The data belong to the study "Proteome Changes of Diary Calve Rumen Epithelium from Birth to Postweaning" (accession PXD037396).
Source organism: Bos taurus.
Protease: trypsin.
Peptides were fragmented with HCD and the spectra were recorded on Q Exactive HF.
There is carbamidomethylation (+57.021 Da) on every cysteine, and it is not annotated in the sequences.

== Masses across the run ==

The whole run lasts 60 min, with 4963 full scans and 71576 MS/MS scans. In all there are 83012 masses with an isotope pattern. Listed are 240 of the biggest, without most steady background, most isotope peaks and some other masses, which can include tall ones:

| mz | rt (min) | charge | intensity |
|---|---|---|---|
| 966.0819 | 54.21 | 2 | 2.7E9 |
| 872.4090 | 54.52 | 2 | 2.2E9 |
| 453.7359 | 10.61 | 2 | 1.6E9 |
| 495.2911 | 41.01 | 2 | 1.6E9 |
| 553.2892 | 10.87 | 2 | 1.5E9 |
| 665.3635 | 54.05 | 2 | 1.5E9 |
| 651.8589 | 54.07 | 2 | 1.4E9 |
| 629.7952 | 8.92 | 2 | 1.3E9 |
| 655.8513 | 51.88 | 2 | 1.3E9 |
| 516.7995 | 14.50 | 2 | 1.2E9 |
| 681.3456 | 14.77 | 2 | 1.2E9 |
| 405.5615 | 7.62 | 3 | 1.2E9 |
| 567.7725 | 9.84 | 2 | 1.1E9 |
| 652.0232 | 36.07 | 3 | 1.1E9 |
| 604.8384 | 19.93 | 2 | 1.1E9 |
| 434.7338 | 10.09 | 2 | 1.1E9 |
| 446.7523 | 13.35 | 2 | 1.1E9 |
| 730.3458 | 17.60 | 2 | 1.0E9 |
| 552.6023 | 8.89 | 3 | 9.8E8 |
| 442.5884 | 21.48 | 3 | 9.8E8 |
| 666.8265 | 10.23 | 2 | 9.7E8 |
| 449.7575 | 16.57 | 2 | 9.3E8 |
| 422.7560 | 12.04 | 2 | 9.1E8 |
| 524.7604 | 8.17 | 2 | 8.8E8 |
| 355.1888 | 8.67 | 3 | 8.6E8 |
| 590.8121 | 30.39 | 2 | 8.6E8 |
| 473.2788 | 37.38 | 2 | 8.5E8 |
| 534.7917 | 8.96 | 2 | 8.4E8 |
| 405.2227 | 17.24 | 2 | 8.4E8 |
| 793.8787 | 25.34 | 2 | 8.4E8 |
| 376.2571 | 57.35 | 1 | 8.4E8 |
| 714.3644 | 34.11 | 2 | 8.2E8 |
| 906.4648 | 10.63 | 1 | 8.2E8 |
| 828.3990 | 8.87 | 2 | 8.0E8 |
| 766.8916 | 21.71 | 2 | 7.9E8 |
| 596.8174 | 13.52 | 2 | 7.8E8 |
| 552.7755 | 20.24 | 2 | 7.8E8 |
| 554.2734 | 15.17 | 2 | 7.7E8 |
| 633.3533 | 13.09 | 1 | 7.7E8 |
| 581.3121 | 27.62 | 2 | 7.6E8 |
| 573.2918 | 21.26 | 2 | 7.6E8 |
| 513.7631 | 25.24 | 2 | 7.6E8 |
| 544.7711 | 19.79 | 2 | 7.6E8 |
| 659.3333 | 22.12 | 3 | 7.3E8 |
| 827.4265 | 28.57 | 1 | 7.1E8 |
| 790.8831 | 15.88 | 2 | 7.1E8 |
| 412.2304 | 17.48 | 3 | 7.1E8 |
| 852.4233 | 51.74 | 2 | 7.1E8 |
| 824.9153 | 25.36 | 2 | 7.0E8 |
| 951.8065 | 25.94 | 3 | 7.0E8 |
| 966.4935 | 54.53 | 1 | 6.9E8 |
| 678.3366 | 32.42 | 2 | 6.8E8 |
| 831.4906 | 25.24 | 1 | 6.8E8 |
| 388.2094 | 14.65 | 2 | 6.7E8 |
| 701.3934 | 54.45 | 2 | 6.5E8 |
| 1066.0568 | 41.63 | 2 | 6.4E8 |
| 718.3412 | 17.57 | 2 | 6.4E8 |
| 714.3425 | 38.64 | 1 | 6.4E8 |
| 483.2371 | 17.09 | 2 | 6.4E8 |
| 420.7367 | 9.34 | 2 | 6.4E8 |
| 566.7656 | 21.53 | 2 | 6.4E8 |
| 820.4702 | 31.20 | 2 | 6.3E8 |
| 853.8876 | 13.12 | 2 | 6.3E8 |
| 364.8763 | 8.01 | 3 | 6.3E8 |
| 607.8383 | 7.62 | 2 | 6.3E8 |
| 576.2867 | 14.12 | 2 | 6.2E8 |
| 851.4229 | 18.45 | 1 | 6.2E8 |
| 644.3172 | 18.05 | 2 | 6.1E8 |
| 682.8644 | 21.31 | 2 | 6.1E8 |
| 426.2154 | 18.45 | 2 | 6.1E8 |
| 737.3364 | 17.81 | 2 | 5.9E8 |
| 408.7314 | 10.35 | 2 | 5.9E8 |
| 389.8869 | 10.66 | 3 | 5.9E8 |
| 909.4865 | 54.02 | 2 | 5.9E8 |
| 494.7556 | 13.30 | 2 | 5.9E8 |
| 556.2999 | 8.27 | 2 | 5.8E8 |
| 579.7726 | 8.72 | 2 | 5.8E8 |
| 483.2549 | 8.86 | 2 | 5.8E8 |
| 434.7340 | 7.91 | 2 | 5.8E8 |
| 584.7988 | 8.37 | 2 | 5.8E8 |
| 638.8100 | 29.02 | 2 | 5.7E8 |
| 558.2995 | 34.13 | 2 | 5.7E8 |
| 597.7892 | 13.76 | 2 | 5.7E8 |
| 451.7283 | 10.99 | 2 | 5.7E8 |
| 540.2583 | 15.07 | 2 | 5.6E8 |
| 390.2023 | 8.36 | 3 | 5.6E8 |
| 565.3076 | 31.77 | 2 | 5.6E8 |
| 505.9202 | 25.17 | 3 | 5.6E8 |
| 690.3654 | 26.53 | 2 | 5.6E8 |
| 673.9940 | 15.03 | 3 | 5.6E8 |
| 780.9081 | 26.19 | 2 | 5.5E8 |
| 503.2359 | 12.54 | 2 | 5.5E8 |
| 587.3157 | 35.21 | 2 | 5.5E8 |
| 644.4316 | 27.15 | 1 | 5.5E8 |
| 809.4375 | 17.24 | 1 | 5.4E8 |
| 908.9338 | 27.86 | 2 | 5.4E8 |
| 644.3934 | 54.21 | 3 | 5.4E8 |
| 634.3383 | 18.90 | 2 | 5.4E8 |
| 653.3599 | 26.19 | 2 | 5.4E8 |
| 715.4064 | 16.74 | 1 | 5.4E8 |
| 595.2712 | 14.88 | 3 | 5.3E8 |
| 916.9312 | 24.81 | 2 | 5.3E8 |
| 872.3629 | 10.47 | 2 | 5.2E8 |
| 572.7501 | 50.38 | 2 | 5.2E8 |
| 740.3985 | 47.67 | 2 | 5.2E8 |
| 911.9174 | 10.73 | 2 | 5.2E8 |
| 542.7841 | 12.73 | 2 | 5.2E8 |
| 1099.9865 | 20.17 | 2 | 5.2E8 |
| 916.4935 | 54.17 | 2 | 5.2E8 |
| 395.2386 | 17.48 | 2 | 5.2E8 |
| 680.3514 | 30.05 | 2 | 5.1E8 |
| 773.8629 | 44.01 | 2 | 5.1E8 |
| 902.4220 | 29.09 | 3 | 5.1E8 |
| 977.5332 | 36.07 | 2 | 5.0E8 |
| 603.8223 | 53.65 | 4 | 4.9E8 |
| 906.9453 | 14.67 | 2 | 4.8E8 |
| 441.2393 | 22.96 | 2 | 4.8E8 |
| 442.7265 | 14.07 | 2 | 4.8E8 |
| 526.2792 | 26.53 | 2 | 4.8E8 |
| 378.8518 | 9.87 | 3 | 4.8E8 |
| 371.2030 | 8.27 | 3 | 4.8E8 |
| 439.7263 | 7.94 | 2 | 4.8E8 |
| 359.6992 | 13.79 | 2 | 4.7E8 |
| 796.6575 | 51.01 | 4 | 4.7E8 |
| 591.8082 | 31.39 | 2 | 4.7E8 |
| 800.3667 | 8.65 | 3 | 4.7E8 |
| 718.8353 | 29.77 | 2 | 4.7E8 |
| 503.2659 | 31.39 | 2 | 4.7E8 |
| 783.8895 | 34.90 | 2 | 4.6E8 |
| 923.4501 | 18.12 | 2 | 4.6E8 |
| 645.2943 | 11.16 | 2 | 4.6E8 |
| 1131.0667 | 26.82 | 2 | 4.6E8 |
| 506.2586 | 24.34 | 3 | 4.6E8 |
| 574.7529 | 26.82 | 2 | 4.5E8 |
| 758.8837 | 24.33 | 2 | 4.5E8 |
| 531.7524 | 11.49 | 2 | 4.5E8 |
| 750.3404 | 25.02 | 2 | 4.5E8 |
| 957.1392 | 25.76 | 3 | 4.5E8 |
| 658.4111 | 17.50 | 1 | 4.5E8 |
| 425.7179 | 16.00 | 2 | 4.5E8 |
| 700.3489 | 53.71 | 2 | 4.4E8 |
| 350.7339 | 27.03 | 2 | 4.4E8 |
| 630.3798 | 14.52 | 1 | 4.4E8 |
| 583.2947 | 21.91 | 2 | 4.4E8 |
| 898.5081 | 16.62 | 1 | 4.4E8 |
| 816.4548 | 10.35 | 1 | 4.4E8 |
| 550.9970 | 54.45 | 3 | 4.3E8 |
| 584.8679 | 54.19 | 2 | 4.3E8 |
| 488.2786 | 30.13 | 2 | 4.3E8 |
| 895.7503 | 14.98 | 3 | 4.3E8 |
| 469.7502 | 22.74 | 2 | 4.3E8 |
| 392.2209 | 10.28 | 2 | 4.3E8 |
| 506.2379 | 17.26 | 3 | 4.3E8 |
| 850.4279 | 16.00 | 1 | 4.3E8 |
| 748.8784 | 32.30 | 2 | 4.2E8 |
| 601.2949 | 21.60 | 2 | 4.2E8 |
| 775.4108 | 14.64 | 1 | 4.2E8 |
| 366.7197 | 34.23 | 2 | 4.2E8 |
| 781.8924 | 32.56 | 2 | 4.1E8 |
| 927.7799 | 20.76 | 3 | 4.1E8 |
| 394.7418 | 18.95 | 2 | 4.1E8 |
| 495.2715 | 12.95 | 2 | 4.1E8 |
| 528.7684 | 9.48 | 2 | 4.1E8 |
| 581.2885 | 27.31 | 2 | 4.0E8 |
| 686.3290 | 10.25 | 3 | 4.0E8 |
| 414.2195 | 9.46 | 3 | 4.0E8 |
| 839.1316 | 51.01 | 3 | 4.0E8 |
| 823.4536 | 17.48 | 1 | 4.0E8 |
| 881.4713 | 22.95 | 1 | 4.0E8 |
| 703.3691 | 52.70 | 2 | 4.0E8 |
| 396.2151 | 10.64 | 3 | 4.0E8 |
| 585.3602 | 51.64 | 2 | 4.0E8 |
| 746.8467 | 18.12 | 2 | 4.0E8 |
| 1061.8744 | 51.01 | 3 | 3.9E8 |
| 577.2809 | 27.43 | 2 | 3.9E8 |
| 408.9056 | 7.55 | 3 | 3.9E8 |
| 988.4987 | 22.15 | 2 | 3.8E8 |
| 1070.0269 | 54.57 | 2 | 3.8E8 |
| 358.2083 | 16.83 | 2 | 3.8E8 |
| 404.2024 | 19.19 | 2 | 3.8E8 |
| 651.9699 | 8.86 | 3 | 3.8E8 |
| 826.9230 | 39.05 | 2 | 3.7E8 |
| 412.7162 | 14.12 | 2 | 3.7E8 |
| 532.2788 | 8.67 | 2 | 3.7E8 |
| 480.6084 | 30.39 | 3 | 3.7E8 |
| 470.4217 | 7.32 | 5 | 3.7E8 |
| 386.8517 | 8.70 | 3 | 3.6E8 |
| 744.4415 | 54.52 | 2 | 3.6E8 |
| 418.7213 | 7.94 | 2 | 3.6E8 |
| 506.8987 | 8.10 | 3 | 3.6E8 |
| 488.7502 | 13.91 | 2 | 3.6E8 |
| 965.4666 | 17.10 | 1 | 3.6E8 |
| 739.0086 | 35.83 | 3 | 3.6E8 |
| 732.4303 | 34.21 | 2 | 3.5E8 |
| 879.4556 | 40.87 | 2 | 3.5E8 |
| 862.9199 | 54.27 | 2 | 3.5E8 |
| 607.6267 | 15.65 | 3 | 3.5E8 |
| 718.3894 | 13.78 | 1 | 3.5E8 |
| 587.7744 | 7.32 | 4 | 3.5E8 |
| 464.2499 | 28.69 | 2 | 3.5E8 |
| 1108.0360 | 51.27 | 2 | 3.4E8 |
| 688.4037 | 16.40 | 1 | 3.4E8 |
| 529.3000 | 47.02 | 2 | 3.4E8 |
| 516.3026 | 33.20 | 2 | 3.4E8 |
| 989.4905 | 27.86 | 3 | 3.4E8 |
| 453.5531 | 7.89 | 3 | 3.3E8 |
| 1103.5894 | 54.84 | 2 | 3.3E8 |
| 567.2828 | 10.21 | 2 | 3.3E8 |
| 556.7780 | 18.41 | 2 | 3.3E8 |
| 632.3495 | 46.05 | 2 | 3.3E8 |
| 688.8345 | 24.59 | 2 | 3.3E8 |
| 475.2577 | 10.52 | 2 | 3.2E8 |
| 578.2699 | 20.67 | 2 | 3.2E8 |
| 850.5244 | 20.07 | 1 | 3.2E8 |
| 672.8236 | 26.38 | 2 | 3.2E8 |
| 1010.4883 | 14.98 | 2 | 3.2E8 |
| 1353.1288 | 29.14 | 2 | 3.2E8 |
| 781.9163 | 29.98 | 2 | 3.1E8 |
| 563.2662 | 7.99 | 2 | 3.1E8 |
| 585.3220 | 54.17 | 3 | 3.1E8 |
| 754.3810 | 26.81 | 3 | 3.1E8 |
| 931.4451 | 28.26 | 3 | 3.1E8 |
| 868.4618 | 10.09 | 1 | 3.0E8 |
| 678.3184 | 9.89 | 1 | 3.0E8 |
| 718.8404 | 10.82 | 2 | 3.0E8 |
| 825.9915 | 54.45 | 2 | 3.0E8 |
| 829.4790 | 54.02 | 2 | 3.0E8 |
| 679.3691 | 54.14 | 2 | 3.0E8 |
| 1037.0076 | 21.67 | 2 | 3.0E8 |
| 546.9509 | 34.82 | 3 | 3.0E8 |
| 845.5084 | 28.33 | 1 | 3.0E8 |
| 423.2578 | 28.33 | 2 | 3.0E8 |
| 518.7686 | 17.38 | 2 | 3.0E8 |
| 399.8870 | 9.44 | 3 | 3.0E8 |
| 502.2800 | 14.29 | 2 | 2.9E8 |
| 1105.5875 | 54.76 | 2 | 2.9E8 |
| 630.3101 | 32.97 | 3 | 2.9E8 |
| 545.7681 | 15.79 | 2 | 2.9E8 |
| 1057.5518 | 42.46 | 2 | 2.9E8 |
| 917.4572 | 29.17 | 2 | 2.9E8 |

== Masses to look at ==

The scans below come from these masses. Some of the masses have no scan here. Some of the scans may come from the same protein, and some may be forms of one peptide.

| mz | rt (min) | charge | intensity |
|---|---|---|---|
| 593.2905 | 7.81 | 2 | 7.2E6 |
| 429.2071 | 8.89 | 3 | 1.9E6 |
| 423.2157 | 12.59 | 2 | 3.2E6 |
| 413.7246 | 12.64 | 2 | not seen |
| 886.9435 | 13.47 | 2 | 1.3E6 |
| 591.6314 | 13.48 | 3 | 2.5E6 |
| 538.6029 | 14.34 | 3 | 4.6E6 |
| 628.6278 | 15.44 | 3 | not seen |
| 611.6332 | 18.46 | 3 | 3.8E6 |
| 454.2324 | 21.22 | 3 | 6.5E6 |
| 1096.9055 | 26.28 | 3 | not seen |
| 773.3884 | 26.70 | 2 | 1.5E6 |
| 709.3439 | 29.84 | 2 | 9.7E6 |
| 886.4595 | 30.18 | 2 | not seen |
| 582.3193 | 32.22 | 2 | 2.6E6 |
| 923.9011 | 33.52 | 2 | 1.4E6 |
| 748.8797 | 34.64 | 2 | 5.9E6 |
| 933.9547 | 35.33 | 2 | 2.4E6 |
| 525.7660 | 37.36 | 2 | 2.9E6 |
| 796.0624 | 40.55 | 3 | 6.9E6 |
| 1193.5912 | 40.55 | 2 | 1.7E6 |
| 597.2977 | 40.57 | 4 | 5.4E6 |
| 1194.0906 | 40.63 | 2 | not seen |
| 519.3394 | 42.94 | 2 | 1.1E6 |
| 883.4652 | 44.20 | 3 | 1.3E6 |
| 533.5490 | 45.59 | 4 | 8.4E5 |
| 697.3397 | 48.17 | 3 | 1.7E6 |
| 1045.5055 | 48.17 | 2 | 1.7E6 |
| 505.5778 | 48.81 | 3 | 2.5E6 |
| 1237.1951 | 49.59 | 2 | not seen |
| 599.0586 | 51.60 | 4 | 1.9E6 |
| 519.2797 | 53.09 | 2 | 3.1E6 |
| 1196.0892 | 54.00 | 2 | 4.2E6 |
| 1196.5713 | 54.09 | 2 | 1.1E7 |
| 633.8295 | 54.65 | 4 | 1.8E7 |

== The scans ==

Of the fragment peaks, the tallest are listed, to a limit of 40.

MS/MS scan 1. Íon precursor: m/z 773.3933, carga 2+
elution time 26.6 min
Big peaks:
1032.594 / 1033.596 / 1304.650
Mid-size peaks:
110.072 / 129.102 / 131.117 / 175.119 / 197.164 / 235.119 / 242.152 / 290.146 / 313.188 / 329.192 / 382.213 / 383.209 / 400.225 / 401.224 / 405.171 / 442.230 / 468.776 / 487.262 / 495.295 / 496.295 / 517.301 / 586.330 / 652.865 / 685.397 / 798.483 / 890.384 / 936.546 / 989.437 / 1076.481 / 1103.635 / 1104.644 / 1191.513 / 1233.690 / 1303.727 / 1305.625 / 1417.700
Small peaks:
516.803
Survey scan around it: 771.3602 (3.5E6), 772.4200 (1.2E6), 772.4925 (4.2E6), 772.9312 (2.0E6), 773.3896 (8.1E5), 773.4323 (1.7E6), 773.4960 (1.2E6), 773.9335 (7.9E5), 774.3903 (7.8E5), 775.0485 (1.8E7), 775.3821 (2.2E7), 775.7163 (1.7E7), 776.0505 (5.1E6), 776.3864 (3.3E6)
Peak assignments: 175.12: y1, 290.15: y2, 405.17: y3, 890.38: y8, 989.44: y9, 1076.48: y10, 1191.51: y11, 1417.70: y13
Rank 1: KILDSVGIEADDDR
Conf.: 0.99
Alternatives: none found
Likely interfering peptide: LQAEAPHIVVGTPGR (2+), giving 242.15: b2, 313.19: b3, 329.19: y3, 442.23: b4, 487.26: y5, 586.33: y6, 685.40: y7, 798.48: y8, 1032.59: y10, 1103.64: y11

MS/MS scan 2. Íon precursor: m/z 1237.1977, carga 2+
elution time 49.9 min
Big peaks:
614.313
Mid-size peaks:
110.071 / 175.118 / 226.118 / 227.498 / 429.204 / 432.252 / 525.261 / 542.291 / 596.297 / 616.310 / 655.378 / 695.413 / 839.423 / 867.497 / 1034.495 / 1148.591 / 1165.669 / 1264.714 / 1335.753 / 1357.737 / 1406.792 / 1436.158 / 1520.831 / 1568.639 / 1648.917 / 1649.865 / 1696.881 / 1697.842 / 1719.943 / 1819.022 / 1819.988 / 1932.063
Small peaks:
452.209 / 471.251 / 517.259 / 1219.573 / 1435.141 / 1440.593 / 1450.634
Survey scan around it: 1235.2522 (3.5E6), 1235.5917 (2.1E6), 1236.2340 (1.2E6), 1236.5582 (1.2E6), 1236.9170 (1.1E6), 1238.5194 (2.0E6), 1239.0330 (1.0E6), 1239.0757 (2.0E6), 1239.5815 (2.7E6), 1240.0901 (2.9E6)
Peak assignments: 110.07: immonium H, 429.20: internal TQQA, 471.25: b4, 525.26: b5-17, 542.29: b5, 655.38: b6, 695.41: y6, 867.50: y8, 1165.67: y11, 1264.71: y12, 1335.75: y13, 1406.79: y14, 1520.83: y15, 1648.92: y16, 1719.94: y17, 1819.02: y18, 1932.06: y19
Rank 1: ITQQAIVAQNAAVQAVTAHANILK
Conf.: 0.99
Alternatives: none found

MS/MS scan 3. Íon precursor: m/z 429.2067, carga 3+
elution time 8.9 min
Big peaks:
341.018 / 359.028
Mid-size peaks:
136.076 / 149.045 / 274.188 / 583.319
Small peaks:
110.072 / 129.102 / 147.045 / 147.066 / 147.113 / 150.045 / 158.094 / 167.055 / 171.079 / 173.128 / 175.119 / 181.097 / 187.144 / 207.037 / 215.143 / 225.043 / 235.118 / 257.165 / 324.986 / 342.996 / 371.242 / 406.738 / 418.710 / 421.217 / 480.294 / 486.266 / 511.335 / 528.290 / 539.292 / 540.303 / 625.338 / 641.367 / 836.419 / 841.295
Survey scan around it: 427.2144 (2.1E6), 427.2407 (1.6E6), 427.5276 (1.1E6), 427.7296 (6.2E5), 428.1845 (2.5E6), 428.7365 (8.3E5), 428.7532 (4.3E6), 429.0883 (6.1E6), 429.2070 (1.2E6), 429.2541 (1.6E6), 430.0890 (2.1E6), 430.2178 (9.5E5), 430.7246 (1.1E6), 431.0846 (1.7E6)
Peak assignments: 110.07: immonium H, 129.10: y1-18, 136.08: immonium Y, 147.11: y1, 418.71: y7^2+, 836.42: y7
Rank 1: YQASPFNHGHK
Conf.: 0.60
Alternatives: none found

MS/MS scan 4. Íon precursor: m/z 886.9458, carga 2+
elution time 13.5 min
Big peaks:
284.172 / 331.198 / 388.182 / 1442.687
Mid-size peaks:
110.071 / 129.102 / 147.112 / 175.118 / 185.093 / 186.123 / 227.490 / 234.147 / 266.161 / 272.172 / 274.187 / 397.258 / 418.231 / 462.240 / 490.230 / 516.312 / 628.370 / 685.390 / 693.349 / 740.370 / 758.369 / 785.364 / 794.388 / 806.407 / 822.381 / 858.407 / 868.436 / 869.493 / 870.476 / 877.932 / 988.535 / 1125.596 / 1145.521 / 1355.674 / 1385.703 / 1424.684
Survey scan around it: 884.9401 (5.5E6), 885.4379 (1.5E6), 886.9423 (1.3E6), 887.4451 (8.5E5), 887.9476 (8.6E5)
Peak assignments: 110.07: immonium H, 129.10: y1-18, 147.11: y1, 185.09: internal SP, 186.12: b2, 234.15: y2, 331.20: y3, 388.18: b4, 418.23: y4, 628.37: y6, 685.39: y7, 693.35: y13^2+, 785.36: b7, 794.39: y15^2+, 877.93: prec-18^2+, 988.54: y10, 1125.60: y11, 1145.52: b11, 1355.67: b13, 1385.70: y13, 1424.68: b14-18, 1442.69: b14
Rank 1: GKSDPYHTTTGPLSPSK
Conf.: 0.99
Alternatives: none found

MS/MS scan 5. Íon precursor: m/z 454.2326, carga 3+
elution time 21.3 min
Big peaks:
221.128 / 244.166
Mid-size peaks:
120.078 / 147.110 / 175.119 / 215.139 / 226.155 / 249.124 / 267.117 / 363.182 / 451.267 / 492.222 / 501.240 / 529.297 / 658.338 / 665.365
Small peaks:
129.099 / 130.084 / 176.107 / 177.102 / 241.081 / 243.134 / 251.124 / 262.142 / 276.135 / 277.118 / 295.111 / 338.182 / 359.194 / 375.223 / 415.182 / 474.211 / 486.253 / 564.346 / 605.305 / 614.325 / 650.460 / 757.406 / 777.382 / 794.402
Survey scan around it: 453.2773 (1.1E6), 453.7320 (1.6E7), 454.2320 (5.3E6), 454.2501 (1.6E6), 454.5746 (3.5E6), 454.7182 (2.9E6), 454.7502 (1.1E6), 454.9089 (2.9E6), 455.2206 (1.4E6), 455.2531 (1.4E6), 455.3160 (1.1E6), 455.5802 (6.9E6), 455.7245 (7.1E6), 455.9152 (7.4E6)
Peak assignments: 120.08: immonium F, 129.10: y1-18, 130.08: y1-17, 147.11: y1, 244.17: y2, 249.12: a2, 251.12: y4^2+, 277.12: b2, 486.25: y8^2+, 501.24: y4, 614.33: y5
Rank 1: EFLEEVLCPPK
Conf.: 0.99
Alternatives: none found

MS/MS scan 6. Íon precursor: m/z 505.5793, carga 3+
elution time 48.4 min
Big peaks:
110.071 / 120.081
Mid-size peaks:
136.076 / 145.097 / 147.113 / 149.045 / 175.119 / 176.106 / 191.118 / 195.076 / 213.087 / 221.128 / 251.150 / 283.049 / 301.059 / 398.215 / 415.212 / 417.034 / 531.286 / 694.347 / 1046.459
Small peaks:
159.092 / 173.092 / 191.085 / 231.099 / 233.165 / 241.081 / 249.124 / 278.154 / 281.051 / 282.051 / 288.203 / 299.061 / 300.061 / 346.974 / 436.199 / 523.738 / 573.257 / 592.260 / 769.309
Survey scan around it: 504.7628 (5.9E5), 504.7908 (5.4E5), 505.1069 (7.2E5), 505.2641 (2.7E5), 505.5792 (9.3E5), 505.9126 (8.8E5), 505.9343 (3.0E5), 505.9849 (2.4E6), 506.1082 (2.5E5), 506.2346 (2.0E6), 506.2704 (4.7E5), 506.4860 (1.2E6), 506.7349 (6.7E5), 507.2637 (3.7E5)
Peak assignments: 110.07: immonium H, 120.08: immonium F, 147.11: y1, 191.12: a2, 251.15: internal LH, 278.15: y2, 415.21: y3, 523.74: y8^2+, 592.26: y9^2+, 1046.46: y8
Rank 1: AFLHPEEFEHMK
Conf.: 0.55
Alternatives: none found

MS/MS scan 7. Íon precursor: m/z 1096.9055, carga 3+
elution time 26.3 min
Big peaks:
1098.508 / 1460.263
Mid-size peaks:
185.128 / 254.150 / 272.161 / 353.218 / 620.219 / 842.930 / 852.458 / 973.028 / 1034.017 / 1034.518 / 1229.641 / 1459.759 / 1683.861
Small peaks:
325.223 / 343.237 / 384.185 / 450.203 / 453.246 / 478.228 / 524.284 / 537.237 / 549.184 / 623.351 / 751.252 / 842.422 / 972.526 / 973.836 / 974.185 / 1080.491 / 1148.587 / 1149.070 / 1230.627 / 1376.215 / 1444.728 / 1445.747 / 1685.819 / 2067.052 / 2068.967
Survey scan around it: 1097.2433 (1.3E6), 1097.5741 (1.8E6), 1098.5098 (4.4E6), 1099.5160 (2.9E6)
Peak assignments: 185.13: b2, 254.15: b3-18, 272.16: b3, 353.22: b4-18, 453.25: internal PAGGAV, 842.42: y17^2+, 842.93: y17^2+ 13C, 1034.02: y22^2+, 1034.52: y22^2+ 13C, 1148.59: y25^2+, 1229.64: y11, 1444.73: y14, 1445.75: b18-18, 1459.76: y33^2+, 1460.26: y33^2+ 13C, 1683.86: y17, 2067.05: y22
Rank 1: LASVPAGGAVAVSAAPGSAAPAAGSAPAAAEEKKEEK
Conf.: 0.60
Alternatives: none found

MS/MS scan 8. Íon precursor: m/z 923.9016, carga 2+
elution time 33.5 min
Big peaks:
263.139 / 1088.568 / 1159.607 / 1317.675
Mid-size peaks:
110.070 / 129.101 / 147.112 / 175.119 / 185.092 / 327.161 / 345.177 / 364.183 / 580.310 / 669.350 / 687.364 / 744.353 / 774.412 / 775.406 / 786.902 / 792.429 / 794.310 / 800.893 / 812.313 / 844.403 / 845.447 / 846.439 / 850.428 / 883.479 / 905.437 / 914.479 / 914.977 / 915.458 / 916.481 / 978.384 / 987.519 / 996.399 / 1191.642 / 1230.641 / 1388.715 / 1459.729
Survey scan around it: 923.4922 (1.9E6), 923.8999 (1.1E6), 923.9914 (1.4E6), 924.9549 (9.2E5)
Peak assignments: 110.07: immonium H, 263.14: y2, 364.18: y3, 794.31: b7-18, 812.31: b7, 978.38: b9-18, 996.40: b9
Rank 1: ENHSQTDPSPSMTATPF
Conf.: 0.90
Alternatives: none found

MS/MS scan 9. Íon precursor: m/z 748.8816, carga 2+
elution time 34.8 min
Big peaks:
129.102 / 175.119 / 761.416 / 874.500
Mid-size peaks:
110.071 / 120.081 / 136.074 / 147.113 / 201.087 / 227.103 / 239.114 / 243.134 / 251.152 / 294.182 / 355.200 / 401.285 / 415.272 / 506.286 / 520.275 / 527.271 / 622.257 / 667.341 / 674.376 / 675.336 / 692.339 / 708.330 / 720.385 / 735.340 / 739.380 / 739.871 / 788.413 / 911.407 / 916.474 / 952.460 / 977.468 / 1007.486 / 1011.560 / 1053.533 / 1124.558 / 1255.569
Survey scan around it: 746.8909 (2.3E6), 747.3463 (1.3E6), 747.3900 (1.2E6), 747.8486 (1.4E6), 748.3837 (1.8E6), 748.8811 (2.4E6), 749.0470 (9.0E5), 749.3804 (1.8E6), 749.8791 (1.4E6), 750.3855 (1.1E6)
Peak assignments: 120.08: immonium F, 294.18: y2, 520.28: y4, 667.34: y5, 692.34: y11^2+, 720.39: y6-18, 739.87: prec-18^2+, 977.47: b8, 1255.57: y10
Rank 1: IKEEMQAFPEKF
Conf.: 0.85
Alternatives: none found

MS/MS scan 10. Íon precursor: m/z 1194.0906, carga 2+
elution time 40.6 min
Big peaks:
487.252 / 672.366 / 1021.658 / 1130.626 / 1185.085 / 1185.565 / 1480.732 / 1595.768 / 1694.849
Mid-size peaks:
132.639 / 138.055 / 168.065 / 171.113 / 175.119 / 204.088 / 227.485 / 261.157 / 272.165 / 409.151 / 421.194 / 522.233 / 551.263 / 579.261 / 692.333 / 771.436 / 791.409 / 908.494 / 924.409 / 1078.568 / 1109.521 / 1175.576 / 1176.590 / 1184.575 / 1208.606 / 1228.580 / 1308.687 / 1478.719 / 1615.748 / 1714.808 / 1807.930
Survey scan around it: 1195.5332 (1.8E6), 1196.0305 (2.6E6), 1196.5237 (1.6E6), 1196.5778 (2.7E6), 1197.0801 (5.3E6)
Peak assignments: 171.11: b2, 261.16: y2, 272.17: b3, 409.15: internal TCF, 421.19: internal CFL, 487.25: y4, 551.26: a5, 579.26: b5, 672.37: y6, 692.33: b6, 771.44: y7, 791.41: b7, 908.49: y8, 1184.58: prec-18^2+, 1185.09: prec-17^2+, 1308.69: y12, 1480.73: y14, 1595.77: y15, 1615.75: b15, 1694.85: y16, 1714.81: b16, 1807.93: y17
Rank 1: GITCFLVDGDTEGLHVGKPENK as its M+1 isotope
Conf.: 0.99
Alternatives: none found

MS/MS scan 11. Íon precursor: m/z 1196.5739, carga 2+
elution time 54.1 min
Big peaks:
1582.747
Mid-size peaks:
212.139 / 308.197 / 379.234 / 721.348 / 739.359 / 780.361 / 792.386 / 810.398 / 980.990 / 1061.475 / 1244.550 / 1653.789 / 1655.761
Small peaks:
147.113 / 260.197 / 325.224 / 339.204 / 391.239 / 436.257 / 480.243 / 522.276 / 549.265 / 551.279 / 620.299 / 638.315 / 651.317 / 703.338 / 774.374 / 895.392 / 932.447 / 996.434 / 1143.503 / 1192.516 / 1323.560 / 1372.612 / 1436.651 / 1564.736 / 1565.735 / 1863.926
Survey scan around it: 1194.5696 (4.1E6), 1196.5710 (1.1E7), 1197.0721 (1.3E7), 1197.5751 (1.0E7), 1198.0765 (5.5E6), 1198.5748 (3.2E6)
Peak assignments: 147.11: y1, 260.20: y2, 308.20: internal PPL, 339.20: internal PLQ, 379.23: internal PPLA, 391.24: y3, 522.28: y4, 651.32: y5, 721.35: b8-18, 739.36: b8, 780.36: y6, 792.39: b9-18, 810.40: b9, 895.39: y7, 980.99: y17^2+, 996.43: y8, 1143.50: y9, 1244.55: y10, 1372.61: y11, 1564.74: y13-18, 1565.74: y13-17, 1582.75: y13, 1653.79: y14, 1863.93: y16
Rank 1: ATSN[+0.9840]GPPLAPLQTFTDEEMMIK
Conf.: 0.90
Alternatives: none found

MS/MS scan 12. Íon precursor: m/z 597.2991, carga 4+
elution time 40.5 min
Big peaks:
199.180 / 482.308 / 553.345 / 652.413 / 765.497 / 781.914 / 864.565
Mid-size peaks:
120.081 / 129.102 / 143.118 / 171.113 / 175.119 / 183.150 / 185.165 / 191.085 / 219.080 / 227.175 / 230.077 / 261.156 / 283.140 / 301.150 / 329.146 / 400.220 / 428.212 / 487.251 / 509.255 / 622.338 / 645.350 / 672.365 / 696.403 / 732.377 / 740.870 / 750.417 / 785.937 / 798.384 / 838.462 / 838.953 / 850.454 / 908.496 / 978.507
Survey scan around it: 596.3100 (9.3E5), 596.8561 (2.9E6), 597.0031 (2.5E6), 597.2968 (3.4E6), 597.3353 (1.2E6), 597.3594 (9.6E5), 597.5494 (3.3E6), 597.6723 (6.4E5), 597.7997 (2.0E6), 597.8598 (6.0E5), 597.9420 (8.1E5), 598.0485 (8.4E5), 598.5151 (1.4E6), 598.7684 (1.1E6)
Peak assignments: 120.08: immonium F, 129.10: y1-18, 143.12: a2, 171.11: b2, 261.16: y2, 487.25: y4, 672.37: y6, 740.87: y14^2+, 798.38: y15^2+, 908.50: y8
Rank 1: GITCFLVDGDTEGLHVGKPENK
Conf.: 0.90
Alternatives: none found
Likely interfering peptide: GDGVVLVAPPLR (2+), giving 175.12: y1, 230.08: b3, 329.15: b4, 428.21: b5, 482.31: y4, 553.35: y5, 652.41: y6, 765.50: y7, 864.57: y8

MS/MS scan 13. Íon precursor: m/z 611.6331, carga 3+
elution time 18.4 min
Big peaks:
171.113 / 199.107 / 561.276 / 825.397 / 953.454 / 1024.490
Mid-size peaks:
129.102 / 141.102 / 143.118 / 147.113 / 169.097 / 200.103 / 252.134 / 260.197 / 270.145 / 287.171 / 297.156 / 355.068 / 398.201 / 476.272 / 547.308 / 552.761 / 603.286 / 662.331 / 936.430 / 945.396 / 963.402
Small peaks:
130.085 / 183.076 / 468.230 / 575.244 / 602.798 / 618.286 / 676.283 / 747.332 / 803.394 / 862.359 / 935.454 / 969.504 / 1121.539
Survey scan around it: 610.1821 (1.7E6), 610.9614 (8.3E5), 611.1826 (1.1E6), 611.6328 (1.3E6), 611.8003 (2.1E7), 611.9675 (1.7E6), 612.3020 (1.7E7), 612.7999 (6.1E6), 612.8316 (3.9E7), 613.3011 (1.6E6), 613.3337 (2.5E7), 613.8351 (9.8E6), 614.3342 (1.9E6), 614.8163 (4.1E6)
Peak assignments: 143.12: a2, 171.11: b2, 618.29: y11^2+, 803.39: y7
Rank 1: GIEQAVHSHAVAEEEAR
Conf.: 0.60
Alternatives: none found
Likely interfering peptide: TPAQYDASELK (2+), giving 147.11: y1, 199.11: b2, 260.20: y2, 270.15: b3, 398.20: b4, 476.27: y4, 547.31: y5, 662.33: y6, 747.33: b7, 825.40: y7, 953.45: y8, 963.40: b9, 1024.49: y9

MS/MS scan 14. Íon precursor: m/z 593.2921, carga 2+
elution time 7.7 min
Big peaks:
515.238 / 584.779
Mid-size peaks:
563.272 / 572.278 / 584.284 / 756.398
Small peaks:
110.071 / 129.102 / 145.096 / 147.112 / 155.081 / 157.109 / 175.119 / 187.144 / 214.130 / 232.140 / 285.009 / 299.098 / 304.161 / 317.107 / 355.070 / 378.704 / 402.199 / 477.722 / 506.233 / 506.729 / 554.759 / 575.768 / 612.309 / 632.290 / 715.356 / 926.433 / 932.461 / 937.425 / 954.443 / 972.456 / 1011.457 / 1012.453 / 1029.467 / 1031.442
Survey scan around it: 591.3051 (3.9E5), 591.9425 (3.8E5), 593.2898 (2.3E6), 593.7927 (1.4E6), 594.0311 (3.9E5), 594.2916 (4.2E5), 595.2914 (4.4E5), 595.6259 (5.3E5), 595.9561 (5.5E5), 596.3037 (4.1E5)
Peak assignments: no assignments
Rank 1: unidentified

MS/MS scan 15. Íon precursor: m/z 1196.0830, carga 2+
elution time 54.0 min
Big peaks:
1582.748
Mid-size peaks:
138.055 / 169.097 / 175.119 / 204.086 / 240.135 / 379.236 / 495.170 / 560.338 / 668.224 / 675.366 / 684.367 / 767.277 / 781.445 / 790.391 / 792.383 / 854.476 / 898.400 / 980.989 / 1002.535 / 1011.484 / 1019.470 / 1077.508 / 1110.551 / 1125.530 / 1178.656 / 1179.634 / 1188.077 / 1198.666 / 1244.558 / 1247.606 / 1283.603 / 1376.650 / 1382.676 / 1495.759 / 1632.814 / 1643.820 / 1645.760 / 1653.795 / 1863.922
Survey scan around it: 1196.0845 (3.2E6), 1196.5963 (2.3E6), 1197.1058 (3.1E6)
Against scan 11, the neutral mass is about 0.98 Da lighter. The peaks in common include that scan's y10, y13, y14, y16 and y17^2+.
Peak assignments: 379.24: internal PPLA, 792.38: b9-17, 980.99: y17^2+, 1002.54: b11-17, 1244.56: y10, 1582.75: y13, 1653.80: y14, 1863.92: y16
Rank 1: ATSNGPPLAPLQTFTDEEMMIK
Conf.: 0.60
Alternatives: none found

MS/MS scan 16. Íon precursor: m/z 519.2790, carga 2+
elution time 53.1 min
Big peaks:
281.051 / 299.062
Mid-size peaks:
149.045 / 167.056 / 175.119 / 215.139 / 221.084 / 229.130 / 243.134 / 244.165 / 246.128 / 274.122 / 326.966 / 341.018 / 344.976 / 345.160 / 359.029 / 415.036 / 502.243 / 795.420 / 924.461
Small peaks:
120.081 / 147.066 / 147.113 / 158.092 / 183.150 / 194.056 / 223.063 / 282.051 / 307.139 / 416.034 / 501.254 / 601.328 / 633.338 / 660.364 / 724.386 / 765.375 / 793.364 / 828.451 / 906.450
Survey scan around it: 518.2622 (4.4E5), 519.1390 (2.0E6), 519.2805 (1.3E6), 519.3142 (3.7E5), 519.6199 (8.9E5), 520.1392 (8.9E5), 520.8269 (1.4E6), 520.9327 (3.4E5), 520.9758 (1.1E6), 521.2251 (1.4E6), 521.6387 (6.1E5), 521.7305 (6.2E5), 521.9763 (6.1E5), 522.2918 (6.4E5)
Peak assignments: 215.14: a2, 243.13: b2, 724.39: y6, 765.38: a7, 793.36: b7, 795.42: y7, 906.45: b8, 924.46: y8
Rank 1: LEATINELI plus a sodium ion in place of a proton (+21.982 Da), site not determined
Conf.: 0.90
Alternatives: none found

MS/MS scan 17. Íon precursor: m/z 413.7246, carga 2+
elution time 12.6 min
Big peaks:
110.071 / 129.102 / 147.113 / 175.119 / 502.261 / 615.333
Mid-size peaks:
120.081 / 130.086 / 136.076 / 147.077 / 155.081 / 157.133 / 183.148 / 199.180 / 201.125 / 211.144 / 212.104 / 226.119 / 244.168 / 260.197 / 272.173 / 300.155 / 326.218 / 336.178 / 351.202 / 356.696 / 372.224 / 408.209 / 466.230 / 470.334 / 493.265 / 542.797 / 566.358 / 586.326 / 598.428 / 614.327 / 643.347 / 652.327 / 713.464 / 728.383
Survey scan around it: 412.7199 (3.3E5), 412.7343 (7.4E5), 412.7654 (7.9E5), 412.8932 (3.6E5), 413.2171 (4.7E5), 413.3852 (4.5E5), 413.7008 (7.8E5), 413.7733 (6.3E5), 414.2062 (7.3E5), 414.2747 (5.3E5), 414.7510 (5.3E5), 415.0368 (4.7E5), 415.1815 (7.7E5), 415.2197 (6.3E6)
Peak assignments: 129.10: a2, 175.12: y1, 272.17: y2, 652.33: b7
Rank 1: GVDSPVPR
Conf.: 0.45
Alternatives: GGPLTEPR, probability 0.15

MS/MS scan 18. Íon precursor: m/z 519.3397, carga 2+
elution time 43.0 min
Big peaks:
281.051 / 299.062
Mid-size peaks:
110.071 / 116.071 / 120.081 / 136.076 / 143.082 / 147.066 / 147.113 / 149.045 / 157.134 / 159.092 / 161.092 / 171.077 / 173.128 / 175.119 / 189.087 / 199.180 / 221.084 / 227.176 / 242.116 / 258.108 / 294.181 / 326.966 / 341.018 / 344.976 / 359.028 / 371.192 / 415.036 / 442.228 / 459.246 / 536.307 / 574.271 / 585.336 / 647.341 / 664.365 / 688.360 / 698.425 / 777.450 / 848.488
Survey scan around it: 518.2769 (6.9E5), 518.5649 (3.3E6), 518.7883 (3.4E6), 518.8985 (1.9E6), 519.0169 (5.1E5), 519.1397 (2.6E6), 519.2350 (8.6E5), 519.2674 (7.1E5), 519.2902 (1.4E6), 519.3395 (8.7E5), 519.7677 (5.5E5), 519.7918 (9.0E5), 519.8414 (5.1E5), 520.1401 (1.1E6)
Peak assignments: 147.11: y1, 199.18: a2, 227.18: b2, 585.34: y7, 698.43: y8
Rank 1: ILLLGPVGAGK
Conf.: 0.90
Alternatives: none found

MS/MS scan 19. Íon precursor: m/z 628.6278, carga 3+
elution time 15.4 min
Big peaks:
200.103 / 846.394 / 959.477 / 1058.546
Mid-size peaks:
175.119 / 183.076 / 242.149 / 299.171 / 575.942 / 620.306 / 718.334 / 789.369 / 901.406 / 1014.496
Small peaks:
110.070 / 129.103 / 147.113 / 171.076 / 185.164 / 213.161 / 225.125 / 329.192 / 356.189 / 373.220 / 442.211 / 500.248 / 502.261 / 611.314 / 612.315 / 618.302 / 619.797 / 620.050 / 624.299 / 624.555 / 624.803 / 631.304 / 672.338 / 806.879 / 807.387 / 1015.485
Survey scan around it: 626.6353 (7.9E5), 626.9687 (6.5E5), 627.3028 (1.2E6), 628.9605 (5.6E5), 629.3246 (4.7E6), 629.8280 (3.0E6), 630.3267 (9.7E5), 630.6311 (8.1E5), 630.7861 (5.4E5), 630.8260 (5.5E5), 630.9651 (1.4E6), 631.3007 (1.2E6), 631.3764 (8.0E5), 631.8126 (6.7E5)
Peak assignments: no assignments
Rank 1: no confident match
Several fragments fit a peptide of similar m/z: AQVLGASEEPTR (2+), giving 175.12: y1, 200.10: b2, 299.17: b3, 373.22: y3, 502.26: y4, 631.30: y5, 718.33: y6, 789.37: y7, 846.39: y8, 959.48: y9, 1058.55: y10

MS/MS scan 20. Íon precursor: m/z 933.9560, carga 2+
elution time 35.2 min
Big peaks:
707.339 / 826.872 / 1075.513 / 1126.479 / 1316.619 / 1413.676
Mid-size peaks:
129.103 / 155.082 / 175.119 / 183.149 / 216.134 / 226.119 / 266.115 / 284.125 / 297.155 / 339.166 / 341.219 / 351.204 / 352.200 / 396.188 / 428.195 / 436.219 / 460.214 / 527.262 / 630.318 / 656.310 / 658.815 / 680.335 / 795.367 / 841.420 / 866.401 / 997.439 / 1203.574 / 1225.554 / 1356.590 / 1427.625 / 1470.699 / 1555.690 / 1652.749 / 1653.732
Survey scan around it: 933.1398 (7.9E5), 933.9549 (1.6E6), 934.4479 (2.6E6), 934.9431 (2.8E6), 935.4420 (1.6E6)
Peak assignments: 155.08: internal GP, 175.12: y1, 266.12: b3-18, 284.13: b3, 339.17: internal PP[+15.9949]GA, 436.22: b5-18, 460.21: y4, 630.32: y6, 658.82: y13^2+, 707.34: y14^2+, 1075.51: y10, 1203.57: y12, 1316.62: y13, 1413.68: y14, 1470.70: y15
Rank 1: EGPLGPP[+15.9949]GAP[+15.9949]GFQGLP[+15.9949]GDR
Conf.: 0.75
Alternatives: none found

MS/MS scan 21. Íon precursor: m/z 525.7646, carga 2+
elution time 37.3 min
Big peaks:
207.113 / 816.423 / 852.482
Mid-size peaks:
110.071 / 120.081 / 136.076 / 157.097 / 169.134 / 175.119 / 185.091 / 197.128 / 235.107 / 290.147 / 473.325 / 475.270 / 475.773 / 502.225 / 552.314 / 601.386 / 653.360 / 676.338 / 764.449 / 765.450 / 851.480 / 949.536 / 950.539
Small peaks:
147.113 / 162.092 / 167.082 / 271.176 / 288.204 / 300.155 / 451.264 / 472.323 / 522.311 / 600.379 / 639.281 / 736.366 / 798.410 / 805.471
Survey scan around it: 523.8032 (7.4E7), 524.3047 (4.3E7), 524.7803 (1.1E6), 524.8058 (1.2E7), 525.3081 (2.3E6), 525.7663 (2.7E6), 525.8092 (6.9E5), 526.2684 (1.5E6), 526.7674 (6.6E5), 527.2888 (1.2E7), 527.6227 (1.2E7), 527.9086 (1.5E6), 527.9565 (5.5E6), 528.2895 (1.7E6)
Peak assignments: 120.08: immonium F, 136.08: immonium Y, 175.12: y1, 207.11: a2, 235.11: b2, 271.18: y2-17, 288.20: y2, 451.26: y3, 552.31: y4, 653.36: y5, 798.41: y6-18, 816.42: y6
Rank 1: SFYTTYLR
Conf.: 0.99
Alternatives: none found

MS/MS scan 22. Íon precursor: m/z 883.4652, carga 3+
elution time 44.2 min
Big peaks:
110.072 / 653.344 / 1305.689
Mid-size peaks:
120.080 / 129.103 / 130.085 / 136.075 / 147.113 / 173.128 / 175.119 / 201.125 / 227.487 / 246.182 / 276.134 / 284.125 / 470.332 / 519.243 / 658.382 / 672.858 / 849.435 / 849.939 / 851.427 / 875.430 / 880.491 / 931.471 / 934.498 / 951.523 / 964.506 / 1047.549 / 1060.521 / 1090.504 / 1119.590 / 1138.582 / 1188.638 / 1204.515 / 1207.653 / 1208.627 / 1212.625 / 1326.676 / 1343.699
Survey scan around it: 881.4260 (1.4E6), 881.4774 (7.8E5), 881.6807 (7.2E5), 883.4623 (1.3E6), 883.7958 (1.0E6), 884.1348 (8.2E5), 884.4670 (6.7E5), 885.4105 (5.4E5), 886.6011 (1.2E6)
Peak assignments: 110.07: immonium H, 120.08: immonium F, 129.10: y1-18, 130.09: y1-17, 147.11: y1, 246.18: y2, 284.13: internal PAD, 653.34: y11^2+, 849.44: y15^2+, 849.94: y15^2+ 13C, 851.43: y7, 880.49: b8, 934.50: b9-17, 951.52: b9, 964.51: y8, 1188.64: b12-18, 1208.63: y10, 1305.69: y11, 1326.68: b13-17, 1343.70: b13
Rank 1: KPADLQNLAPGTHPPFITFNNEVK
Conf.: 0.90
Alternatives: none found

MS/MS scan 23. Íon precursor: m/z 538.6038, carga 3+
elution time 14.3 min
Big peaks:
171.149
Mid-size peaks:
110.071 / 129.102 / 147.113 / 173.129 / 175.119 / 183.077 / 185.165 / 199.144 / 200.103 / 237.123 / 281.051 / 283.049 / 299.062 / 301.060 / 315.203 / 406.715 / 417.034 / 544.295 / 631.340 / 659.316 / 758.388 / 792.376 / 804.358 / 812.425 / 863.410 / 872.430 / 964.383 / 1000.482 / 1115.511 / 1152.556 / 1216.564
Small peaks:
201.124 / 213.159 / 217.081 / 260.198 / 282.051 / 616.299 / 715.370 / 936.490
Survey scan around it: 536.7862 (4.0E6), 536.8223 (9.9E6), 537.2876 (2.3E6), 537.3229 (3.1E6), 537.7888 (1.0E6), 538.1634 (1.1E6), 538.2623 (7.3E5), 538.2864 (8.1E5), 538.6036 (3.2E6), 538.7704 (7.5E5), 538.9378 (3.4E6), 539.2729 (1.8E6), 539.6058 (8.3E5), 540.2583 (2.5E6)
Peak assignments: 110.07: immonium H, 129.10: y1-18, 147.11: y1, 171.15: a2, 199.14: b2, 260.20: y2, 544.30: y4, 659.32: y5, 758.39: y6, 872.43: y7, 936.49: y9-64, 1000.48: y9, 1115.51: y10, 1216.56: y11
Rank 1: VVAQTDGANVDM[+15.9949]HLK
Conf.: 0.99
Alternatives: none found

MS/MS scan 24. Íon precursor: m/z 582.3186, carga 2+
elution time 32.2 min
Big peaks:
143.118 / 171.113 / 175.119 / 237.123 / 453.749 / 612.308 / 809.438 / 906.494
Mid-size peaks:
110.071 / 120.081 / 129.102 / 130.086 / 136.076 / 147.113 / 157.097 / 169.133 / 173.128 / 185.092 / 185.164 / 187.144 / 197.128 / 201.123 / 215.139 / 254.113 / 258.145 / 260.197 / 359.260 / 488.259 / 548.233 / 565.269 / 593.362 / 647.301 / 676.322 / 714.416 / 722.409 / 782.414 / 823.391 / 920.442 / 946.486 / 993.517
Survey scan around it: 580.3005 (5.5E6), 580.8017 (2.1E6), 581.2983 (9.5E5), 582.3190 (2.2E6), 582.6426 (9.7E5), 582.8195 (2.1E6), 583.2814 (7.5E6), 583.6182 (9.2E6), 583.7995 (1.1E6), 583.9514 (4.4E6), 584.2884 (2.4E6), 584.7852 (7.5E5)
Peak assignments: 129.10: y1-18, 130.09: y1-17, 136.08: immonium Y, 143.12: a2, 147.11: y1, 157.10: internal SP-28, 171.11: b2, 173.13: internal LS-28, 185.09: internal SP, 201.12: internal LS, 258.15: b3, 260.20: y2, 359.26: y3, 453.75: y8^2+, 488.26: y9-18^2+, 548.23: internal PSEAY, 593.36: y5, 647.30: internal PSEAYV, 722.41: y6, 809.44: y7, 906.49: y8, 993.52: y9
Rank 1: GLSPSEAYVLK
Conf.: 0.99
Alternatives: none found

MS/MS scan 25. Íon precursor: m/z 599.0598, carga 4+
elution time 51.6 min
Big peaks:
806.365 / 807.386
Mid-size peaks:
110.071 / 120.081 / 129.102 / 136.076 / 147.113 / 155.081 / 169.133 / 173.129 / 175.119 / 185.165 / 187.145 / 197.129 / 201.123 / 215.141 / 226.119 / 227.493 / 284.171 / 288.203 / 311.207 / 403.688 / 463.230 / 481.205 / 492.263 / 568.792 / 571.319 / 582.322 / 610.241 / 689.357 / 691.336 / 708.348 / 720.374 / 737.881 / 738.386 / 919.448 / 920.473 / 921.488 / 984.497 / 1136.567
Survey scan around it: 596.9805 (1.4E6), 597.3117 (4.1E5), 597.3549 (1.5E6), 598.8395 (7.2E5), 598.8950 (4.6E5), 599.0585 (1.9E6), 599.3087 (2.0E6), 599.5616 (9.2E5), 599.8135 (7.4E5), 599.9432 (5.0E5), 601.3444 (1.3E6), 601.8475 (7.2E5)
Peak assignments: 110.07: immonium H, 129.10: y1-18, 147.11: y1, 155.08: internal PG, 169.13: a2, 173.13: internal LS-28, 197.13: b2, 201.12: internal LS, 226.12: internal PGA, 284.17: y2, 403.69: b7^2+, 463.23: b4, 481.21: internal HLDD, 492.26: y4, 568.79: y10^2+, 689.36: y13^2+, 691.34: b6, 720.37: y6, 737.88: y14^2+, 738.39: y14^2+ 13C, 806.37: b7, 919.45: b8, 1136.57: y10
Rank 1: [+26.0157]-AVEHLDDLPGALSELSDLHAHK
Conf.: 0.80
Alternatives: none found

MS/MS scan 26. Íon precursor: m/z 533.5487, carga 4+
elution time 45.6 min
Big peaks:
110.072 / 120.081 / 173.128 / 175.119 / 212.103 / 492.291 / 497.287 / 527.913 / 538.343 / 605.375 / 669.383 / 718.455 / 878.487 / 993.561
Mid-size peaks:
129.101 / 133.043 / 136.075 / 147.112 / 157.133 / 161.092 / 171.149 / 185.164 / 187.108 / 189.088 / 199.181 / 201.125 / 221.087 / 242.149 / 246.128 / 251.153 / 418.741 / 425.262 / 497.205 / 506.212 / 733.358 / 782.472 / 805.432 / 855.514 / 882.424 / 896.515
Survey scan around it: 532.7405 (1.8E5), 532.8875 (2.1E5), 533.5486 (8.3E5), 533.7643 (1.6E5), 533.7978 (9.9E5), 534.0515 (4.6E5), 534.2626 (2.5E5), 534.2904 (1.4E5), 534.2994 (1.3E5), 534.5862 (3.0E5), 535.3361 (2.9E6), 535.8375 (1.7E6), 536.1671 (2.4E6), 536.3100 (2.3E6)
Peak assignments: 110.07: immonium H, 175.12: y1, 185.16: a2, 425.26: y3, 497.29: y8^2+, 538.34: y4, 669.38: y5, 782.47: y6, 896.52: y7, 993.56: y8
Rank 1: VLIHSVSLDSSPNLMLLHR
Conf.: 0.90
Alternatives: none found
Likely interfering peptide: TSCLLFLGR (2+), giving 189.09: b2, 492.29: y4, 605.38: y5, 718.46: y6, 878.49: y7

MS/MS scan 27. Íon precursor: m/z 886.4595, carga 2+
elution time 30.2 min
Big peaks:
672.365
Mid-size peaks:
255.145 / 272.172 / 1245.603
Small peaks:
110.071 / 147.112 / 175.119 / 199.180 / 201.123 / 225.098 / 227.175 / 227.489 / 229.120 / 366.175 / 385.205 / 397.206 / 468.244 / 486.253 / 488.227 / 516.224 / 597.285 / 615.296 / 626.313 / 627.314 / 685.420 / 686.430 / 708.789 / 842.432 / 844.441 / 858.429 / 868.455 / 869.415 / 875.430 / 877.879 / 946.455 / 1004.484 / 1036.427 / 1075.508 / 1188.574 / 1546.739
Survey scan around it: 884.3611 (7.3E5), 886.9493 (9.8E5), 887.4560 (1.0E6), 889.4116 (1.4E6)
Peak assignments: 147.11: y1, 199.18: a2, 227.18: b2, 875.43: y7, 946.46: y8, 1075.51: y9, 1188.57: y10, 1245.60: y11
Rank 1: ILNSVGIEADDDRLNK
Conf.: 0.90
Alternatives: none found

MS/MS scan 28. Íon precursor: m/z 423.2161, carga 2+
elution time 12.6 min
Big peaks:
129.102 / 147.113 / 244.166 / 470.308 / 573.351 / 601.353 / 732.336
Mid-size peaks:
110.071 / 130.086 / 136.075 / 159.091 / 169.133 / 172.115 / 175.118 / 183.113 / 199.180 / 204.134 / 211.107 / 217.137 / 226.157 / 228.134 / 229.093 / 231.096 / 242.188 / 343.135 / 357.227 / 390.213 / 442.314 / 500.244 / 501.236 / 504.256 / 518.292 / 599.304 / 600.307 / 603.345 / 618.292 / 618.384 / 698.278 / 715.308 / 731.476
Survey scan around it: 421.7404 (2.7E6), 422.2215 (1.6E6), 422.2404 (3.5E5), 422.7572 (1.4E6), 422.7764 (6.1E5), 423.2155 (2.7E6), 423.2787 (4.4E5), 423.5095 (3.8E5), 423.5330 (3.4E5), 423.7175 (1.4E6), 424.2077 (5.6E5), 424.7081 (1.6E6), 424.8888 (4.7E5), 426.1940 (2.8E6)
Peak assignments: 129.10: y1-18, 130.09: y1-17, 147.11: y1, 159.09: immonium W, 204.13: y2, 211.11: b2-17, 228.13: b2, 343.14: internal NNN, 390.21: y3, 504.26: y4, 618.29: y5, 715.31: y6-17, 732.34: y6
Rank 1: LNNNWGK
Conf.: 0.99
Alternatives: none found

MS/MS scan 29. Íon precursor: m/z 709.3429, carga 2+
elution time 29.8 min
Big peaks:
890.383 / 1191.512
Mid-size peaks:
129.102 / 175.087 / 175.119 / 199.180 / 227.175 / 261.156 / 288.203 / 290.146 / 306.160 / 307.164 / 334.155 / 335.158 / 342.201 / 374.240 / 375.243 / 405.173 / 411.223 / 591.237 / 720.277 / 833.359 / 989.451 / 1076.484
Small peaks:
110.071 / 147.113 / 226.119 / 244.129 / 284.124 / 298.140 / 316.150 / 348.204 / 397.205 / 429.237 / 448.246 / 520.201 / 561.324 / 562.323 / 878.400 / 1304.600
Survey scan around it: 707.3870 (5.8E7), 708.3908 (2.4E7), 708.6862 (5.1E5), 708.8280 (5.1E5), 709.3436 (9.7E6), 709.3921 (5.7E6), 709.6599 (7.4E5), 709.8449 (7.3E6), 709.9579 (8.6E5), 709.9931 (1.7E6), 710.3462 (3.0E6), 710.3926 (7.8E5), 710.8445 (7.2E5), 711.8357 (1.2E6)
Against scan 1, the neutral mass is about 128.10 Da lighter. Recurring here: that scan's y1, y2, y3, y8, y9, y10 and y11.
Peak assignments: 175.12: y1, 199.18: a2, 226.12: internal SVG-18, 227.18: b2, 244.13: internal SVG, 290.15: y2, 298.14: internal LDS-18, 316.15: internal LDS, 342.20: b3, 405.17: y3, 411.22: b4-18, 429.24: b4, 520.20: y4, 591.24: y5, 720.28: y6, 833.36: y7, 890.38: y8, 989.45: y9, 1076.48: y10, 1191.51: y11, 1304.60: y12
Rank 1: ILDSVGIEADDDR
Conf.: 0.99
Alternatives: none found

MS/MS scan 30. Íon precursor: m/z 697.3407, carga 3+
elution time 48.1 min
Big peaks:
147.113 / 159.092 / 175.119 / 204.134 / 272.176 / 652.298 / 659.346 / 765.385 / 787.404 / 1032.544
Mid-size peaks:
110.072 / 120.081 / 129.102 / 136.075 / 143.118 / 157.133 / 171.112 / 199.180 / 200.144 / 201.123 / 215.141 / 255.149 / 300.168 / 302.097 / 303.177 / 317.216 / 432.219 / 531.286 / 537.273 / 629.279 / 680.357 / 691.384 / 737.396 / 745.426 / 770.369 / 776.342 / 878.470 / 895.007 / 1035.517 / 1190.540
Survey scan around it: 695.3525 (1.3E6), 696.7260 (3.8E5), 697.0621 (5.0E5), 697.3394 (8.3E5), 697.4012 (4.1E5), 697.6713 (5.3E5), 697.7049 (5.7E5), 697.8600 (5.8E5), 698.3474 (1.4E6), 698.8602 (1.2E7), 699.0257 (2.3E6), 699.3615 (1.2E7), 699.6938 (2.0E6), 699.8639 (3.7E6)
Peak assignments: 120.08: immonium F, 171.11: a2, 175.12: y1, 302.10: internal GED, 303.18: y2, 432.22: y3, 531.29: y4, 629.28: b6, 659.35: y5, 770.37: y6-17, 776.34: b7, 787.40: y6
Rank 1: TPETAEFLGEDLQQVEQR
Conf.: 0.99
Alternatives: none found

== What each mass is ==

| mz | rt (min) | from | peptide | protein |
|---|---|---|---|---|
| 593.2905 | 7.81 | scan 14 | unknown | - |
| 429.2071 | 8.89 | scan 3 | YQASPFNHGHK (uncertain) | ALDH4A1, if the peptide is right |
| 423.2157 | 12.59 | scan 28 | LNNNWGK | LGALS3 |
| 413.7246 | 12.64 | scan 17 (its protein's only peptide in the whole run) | GVDSPVPR (only a guess) | ZNF512B, if the peptide is right (rests on one peptide) |
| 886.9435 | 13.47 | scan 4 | GKSDPYHTTTGPLSPSK | GJA1 |
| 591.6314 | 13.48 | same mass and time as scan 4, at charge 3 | GKSDPYHTTTGPLSPSK | GJA1 |
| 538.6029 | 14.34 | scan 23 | VVAQTDGANVDM[+15.9949]HLK | GJA1 |
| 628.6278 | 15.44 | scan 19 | unknown | - |
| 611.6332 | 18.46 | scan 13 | GIEQAVHSHAVAEEEAR (uncertain) | a variant or close relative of IMMT, if the peptide is right |
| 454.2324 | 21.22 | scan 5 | EFLEEVLCPPK | CLIC4 |
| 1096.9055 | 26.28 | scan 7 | LASVPAGGAVAVSAAPGSAAPAAGSAPAAAEEKKEEK (uncertain) | RPLP2, if the peptide is right |
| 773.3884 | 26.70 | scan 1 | KILDSVGIEADDDR | RPLP2 |
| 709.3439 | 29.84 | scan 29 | ILDSVGIEADDDR | RPLP2 |
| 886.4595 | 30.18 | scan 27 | ILNSVGIEADDDRLNK | a variant or close relative of RPLP2 |
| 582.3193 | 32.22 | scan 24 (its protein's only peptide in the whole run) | GLSPSEAYVLK | CD58 (rests on one peptide) |
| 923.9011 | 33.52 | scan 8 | ENHSQTDPSPSMTATPF | SH3BP1 |
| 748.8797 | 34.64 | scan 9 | IKEEMQAFPEKF | PSMG4 |
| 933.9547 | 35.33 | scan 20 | EGPLGPP[+15.9949]GAP[+15.9949]GFQGLP[+15.9949]GDR (uncertain) | COL4A2, if the peptide is right |
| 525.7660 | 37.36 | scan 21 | SFYTTYLR | QSOX1 |
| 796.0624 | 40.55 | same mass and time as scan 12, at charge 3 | GITCFLVDGDTEGLHVGKPENK | ACADSB |
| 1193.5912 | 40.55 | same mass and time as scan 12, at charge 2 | GITCFLVDGDTEGLHVGKPENK | ACADSB |
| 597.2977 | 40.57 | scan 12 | GITCFLVDGDTEGLHVGKPENK | ACADSB |
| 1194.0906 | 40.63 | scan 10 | GITCFLVDGDTEGLHVGKPENK as its M+1 isotope | ACADSB |
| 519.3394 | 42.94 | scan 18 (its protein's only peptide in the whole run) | ILLLGPVGAGK | IFI44 (rests on one peptide) |
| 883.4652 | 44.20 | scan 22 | KPADLQNLAPGTHPPFITFNNEVK | CLIC4 |
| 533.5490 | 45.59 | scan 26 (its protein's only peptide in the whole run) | VLIHSVSLDSSPNLMLLHR | WDR36 (rests on one peptide) |
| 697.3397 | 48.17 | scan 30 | TPETAEFLGEDLQQVEQR | SH3BP1 |
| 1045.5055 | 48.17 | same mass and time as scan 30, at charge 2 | TPETAEFLGEDLQQVEQR | SH3BP1 |
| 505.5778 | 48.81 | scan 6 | AFLHPEEFEHMK (uncertain) | RCN1, if the peptide is right |
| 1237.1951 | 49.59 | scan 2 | ITQQAIVAQNAAVQAVTAHANILK | IMMT |
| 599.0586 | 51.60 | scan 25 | [+26.0157]-AVEHLDDLPGALSELSDLHAHK (uncertain) | HBA (or a close relative), if the peptide is right |
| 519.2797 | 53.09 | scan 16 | LEATINELI with a sodium ion in place of a proton (+21.982 Da) (unlocalised) | TXN |
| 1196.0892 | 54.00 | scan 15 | ATSNGPPLAPLQTFTDEEMMIK (uncertain) | ACADSB, if the peptide is right |
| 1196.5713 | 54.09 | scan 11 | ATSN[+0.9840]GPPLAPLQTFTDEEMMIK | ACADSB |
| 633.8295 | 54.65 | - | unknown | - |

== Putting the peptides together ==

- Scans 1, 27 and 29: 3 peptides of Large ribosomal subunit protein P2 (RPLP2, P42899) or of its close relatives. Scan 7 may belong here too.
- Scans 4 and 23: 2 peptides of Gap junction alpha-1 protein (GJA1, P18246). These scans cover residues 115-129 and 243-259 of its 383 residues.
- Scans 5 and 22: 2 peptides of Chloride intracellular channel protein 4 (CLIC4, Q9XSA7). These scans cover residues 62-85 and 93-103 of its 253 residues.
- Scans 8 and 30: 2 peptides of SH3 domain binding protein 1 (SH3BP1, E1BH11). These scans cover residues 21-38 and 252-268 of its 693 residues.
- Scans 10, 11 and 12: 2 peptides of Short/branched chain specific acyl-CoA dehydrogenase, mitochondrial (ACADSB, Q5EAD4). These scans cover residues 44-65 and 231-252 of its 432 residues. Scan 15 may belong here too.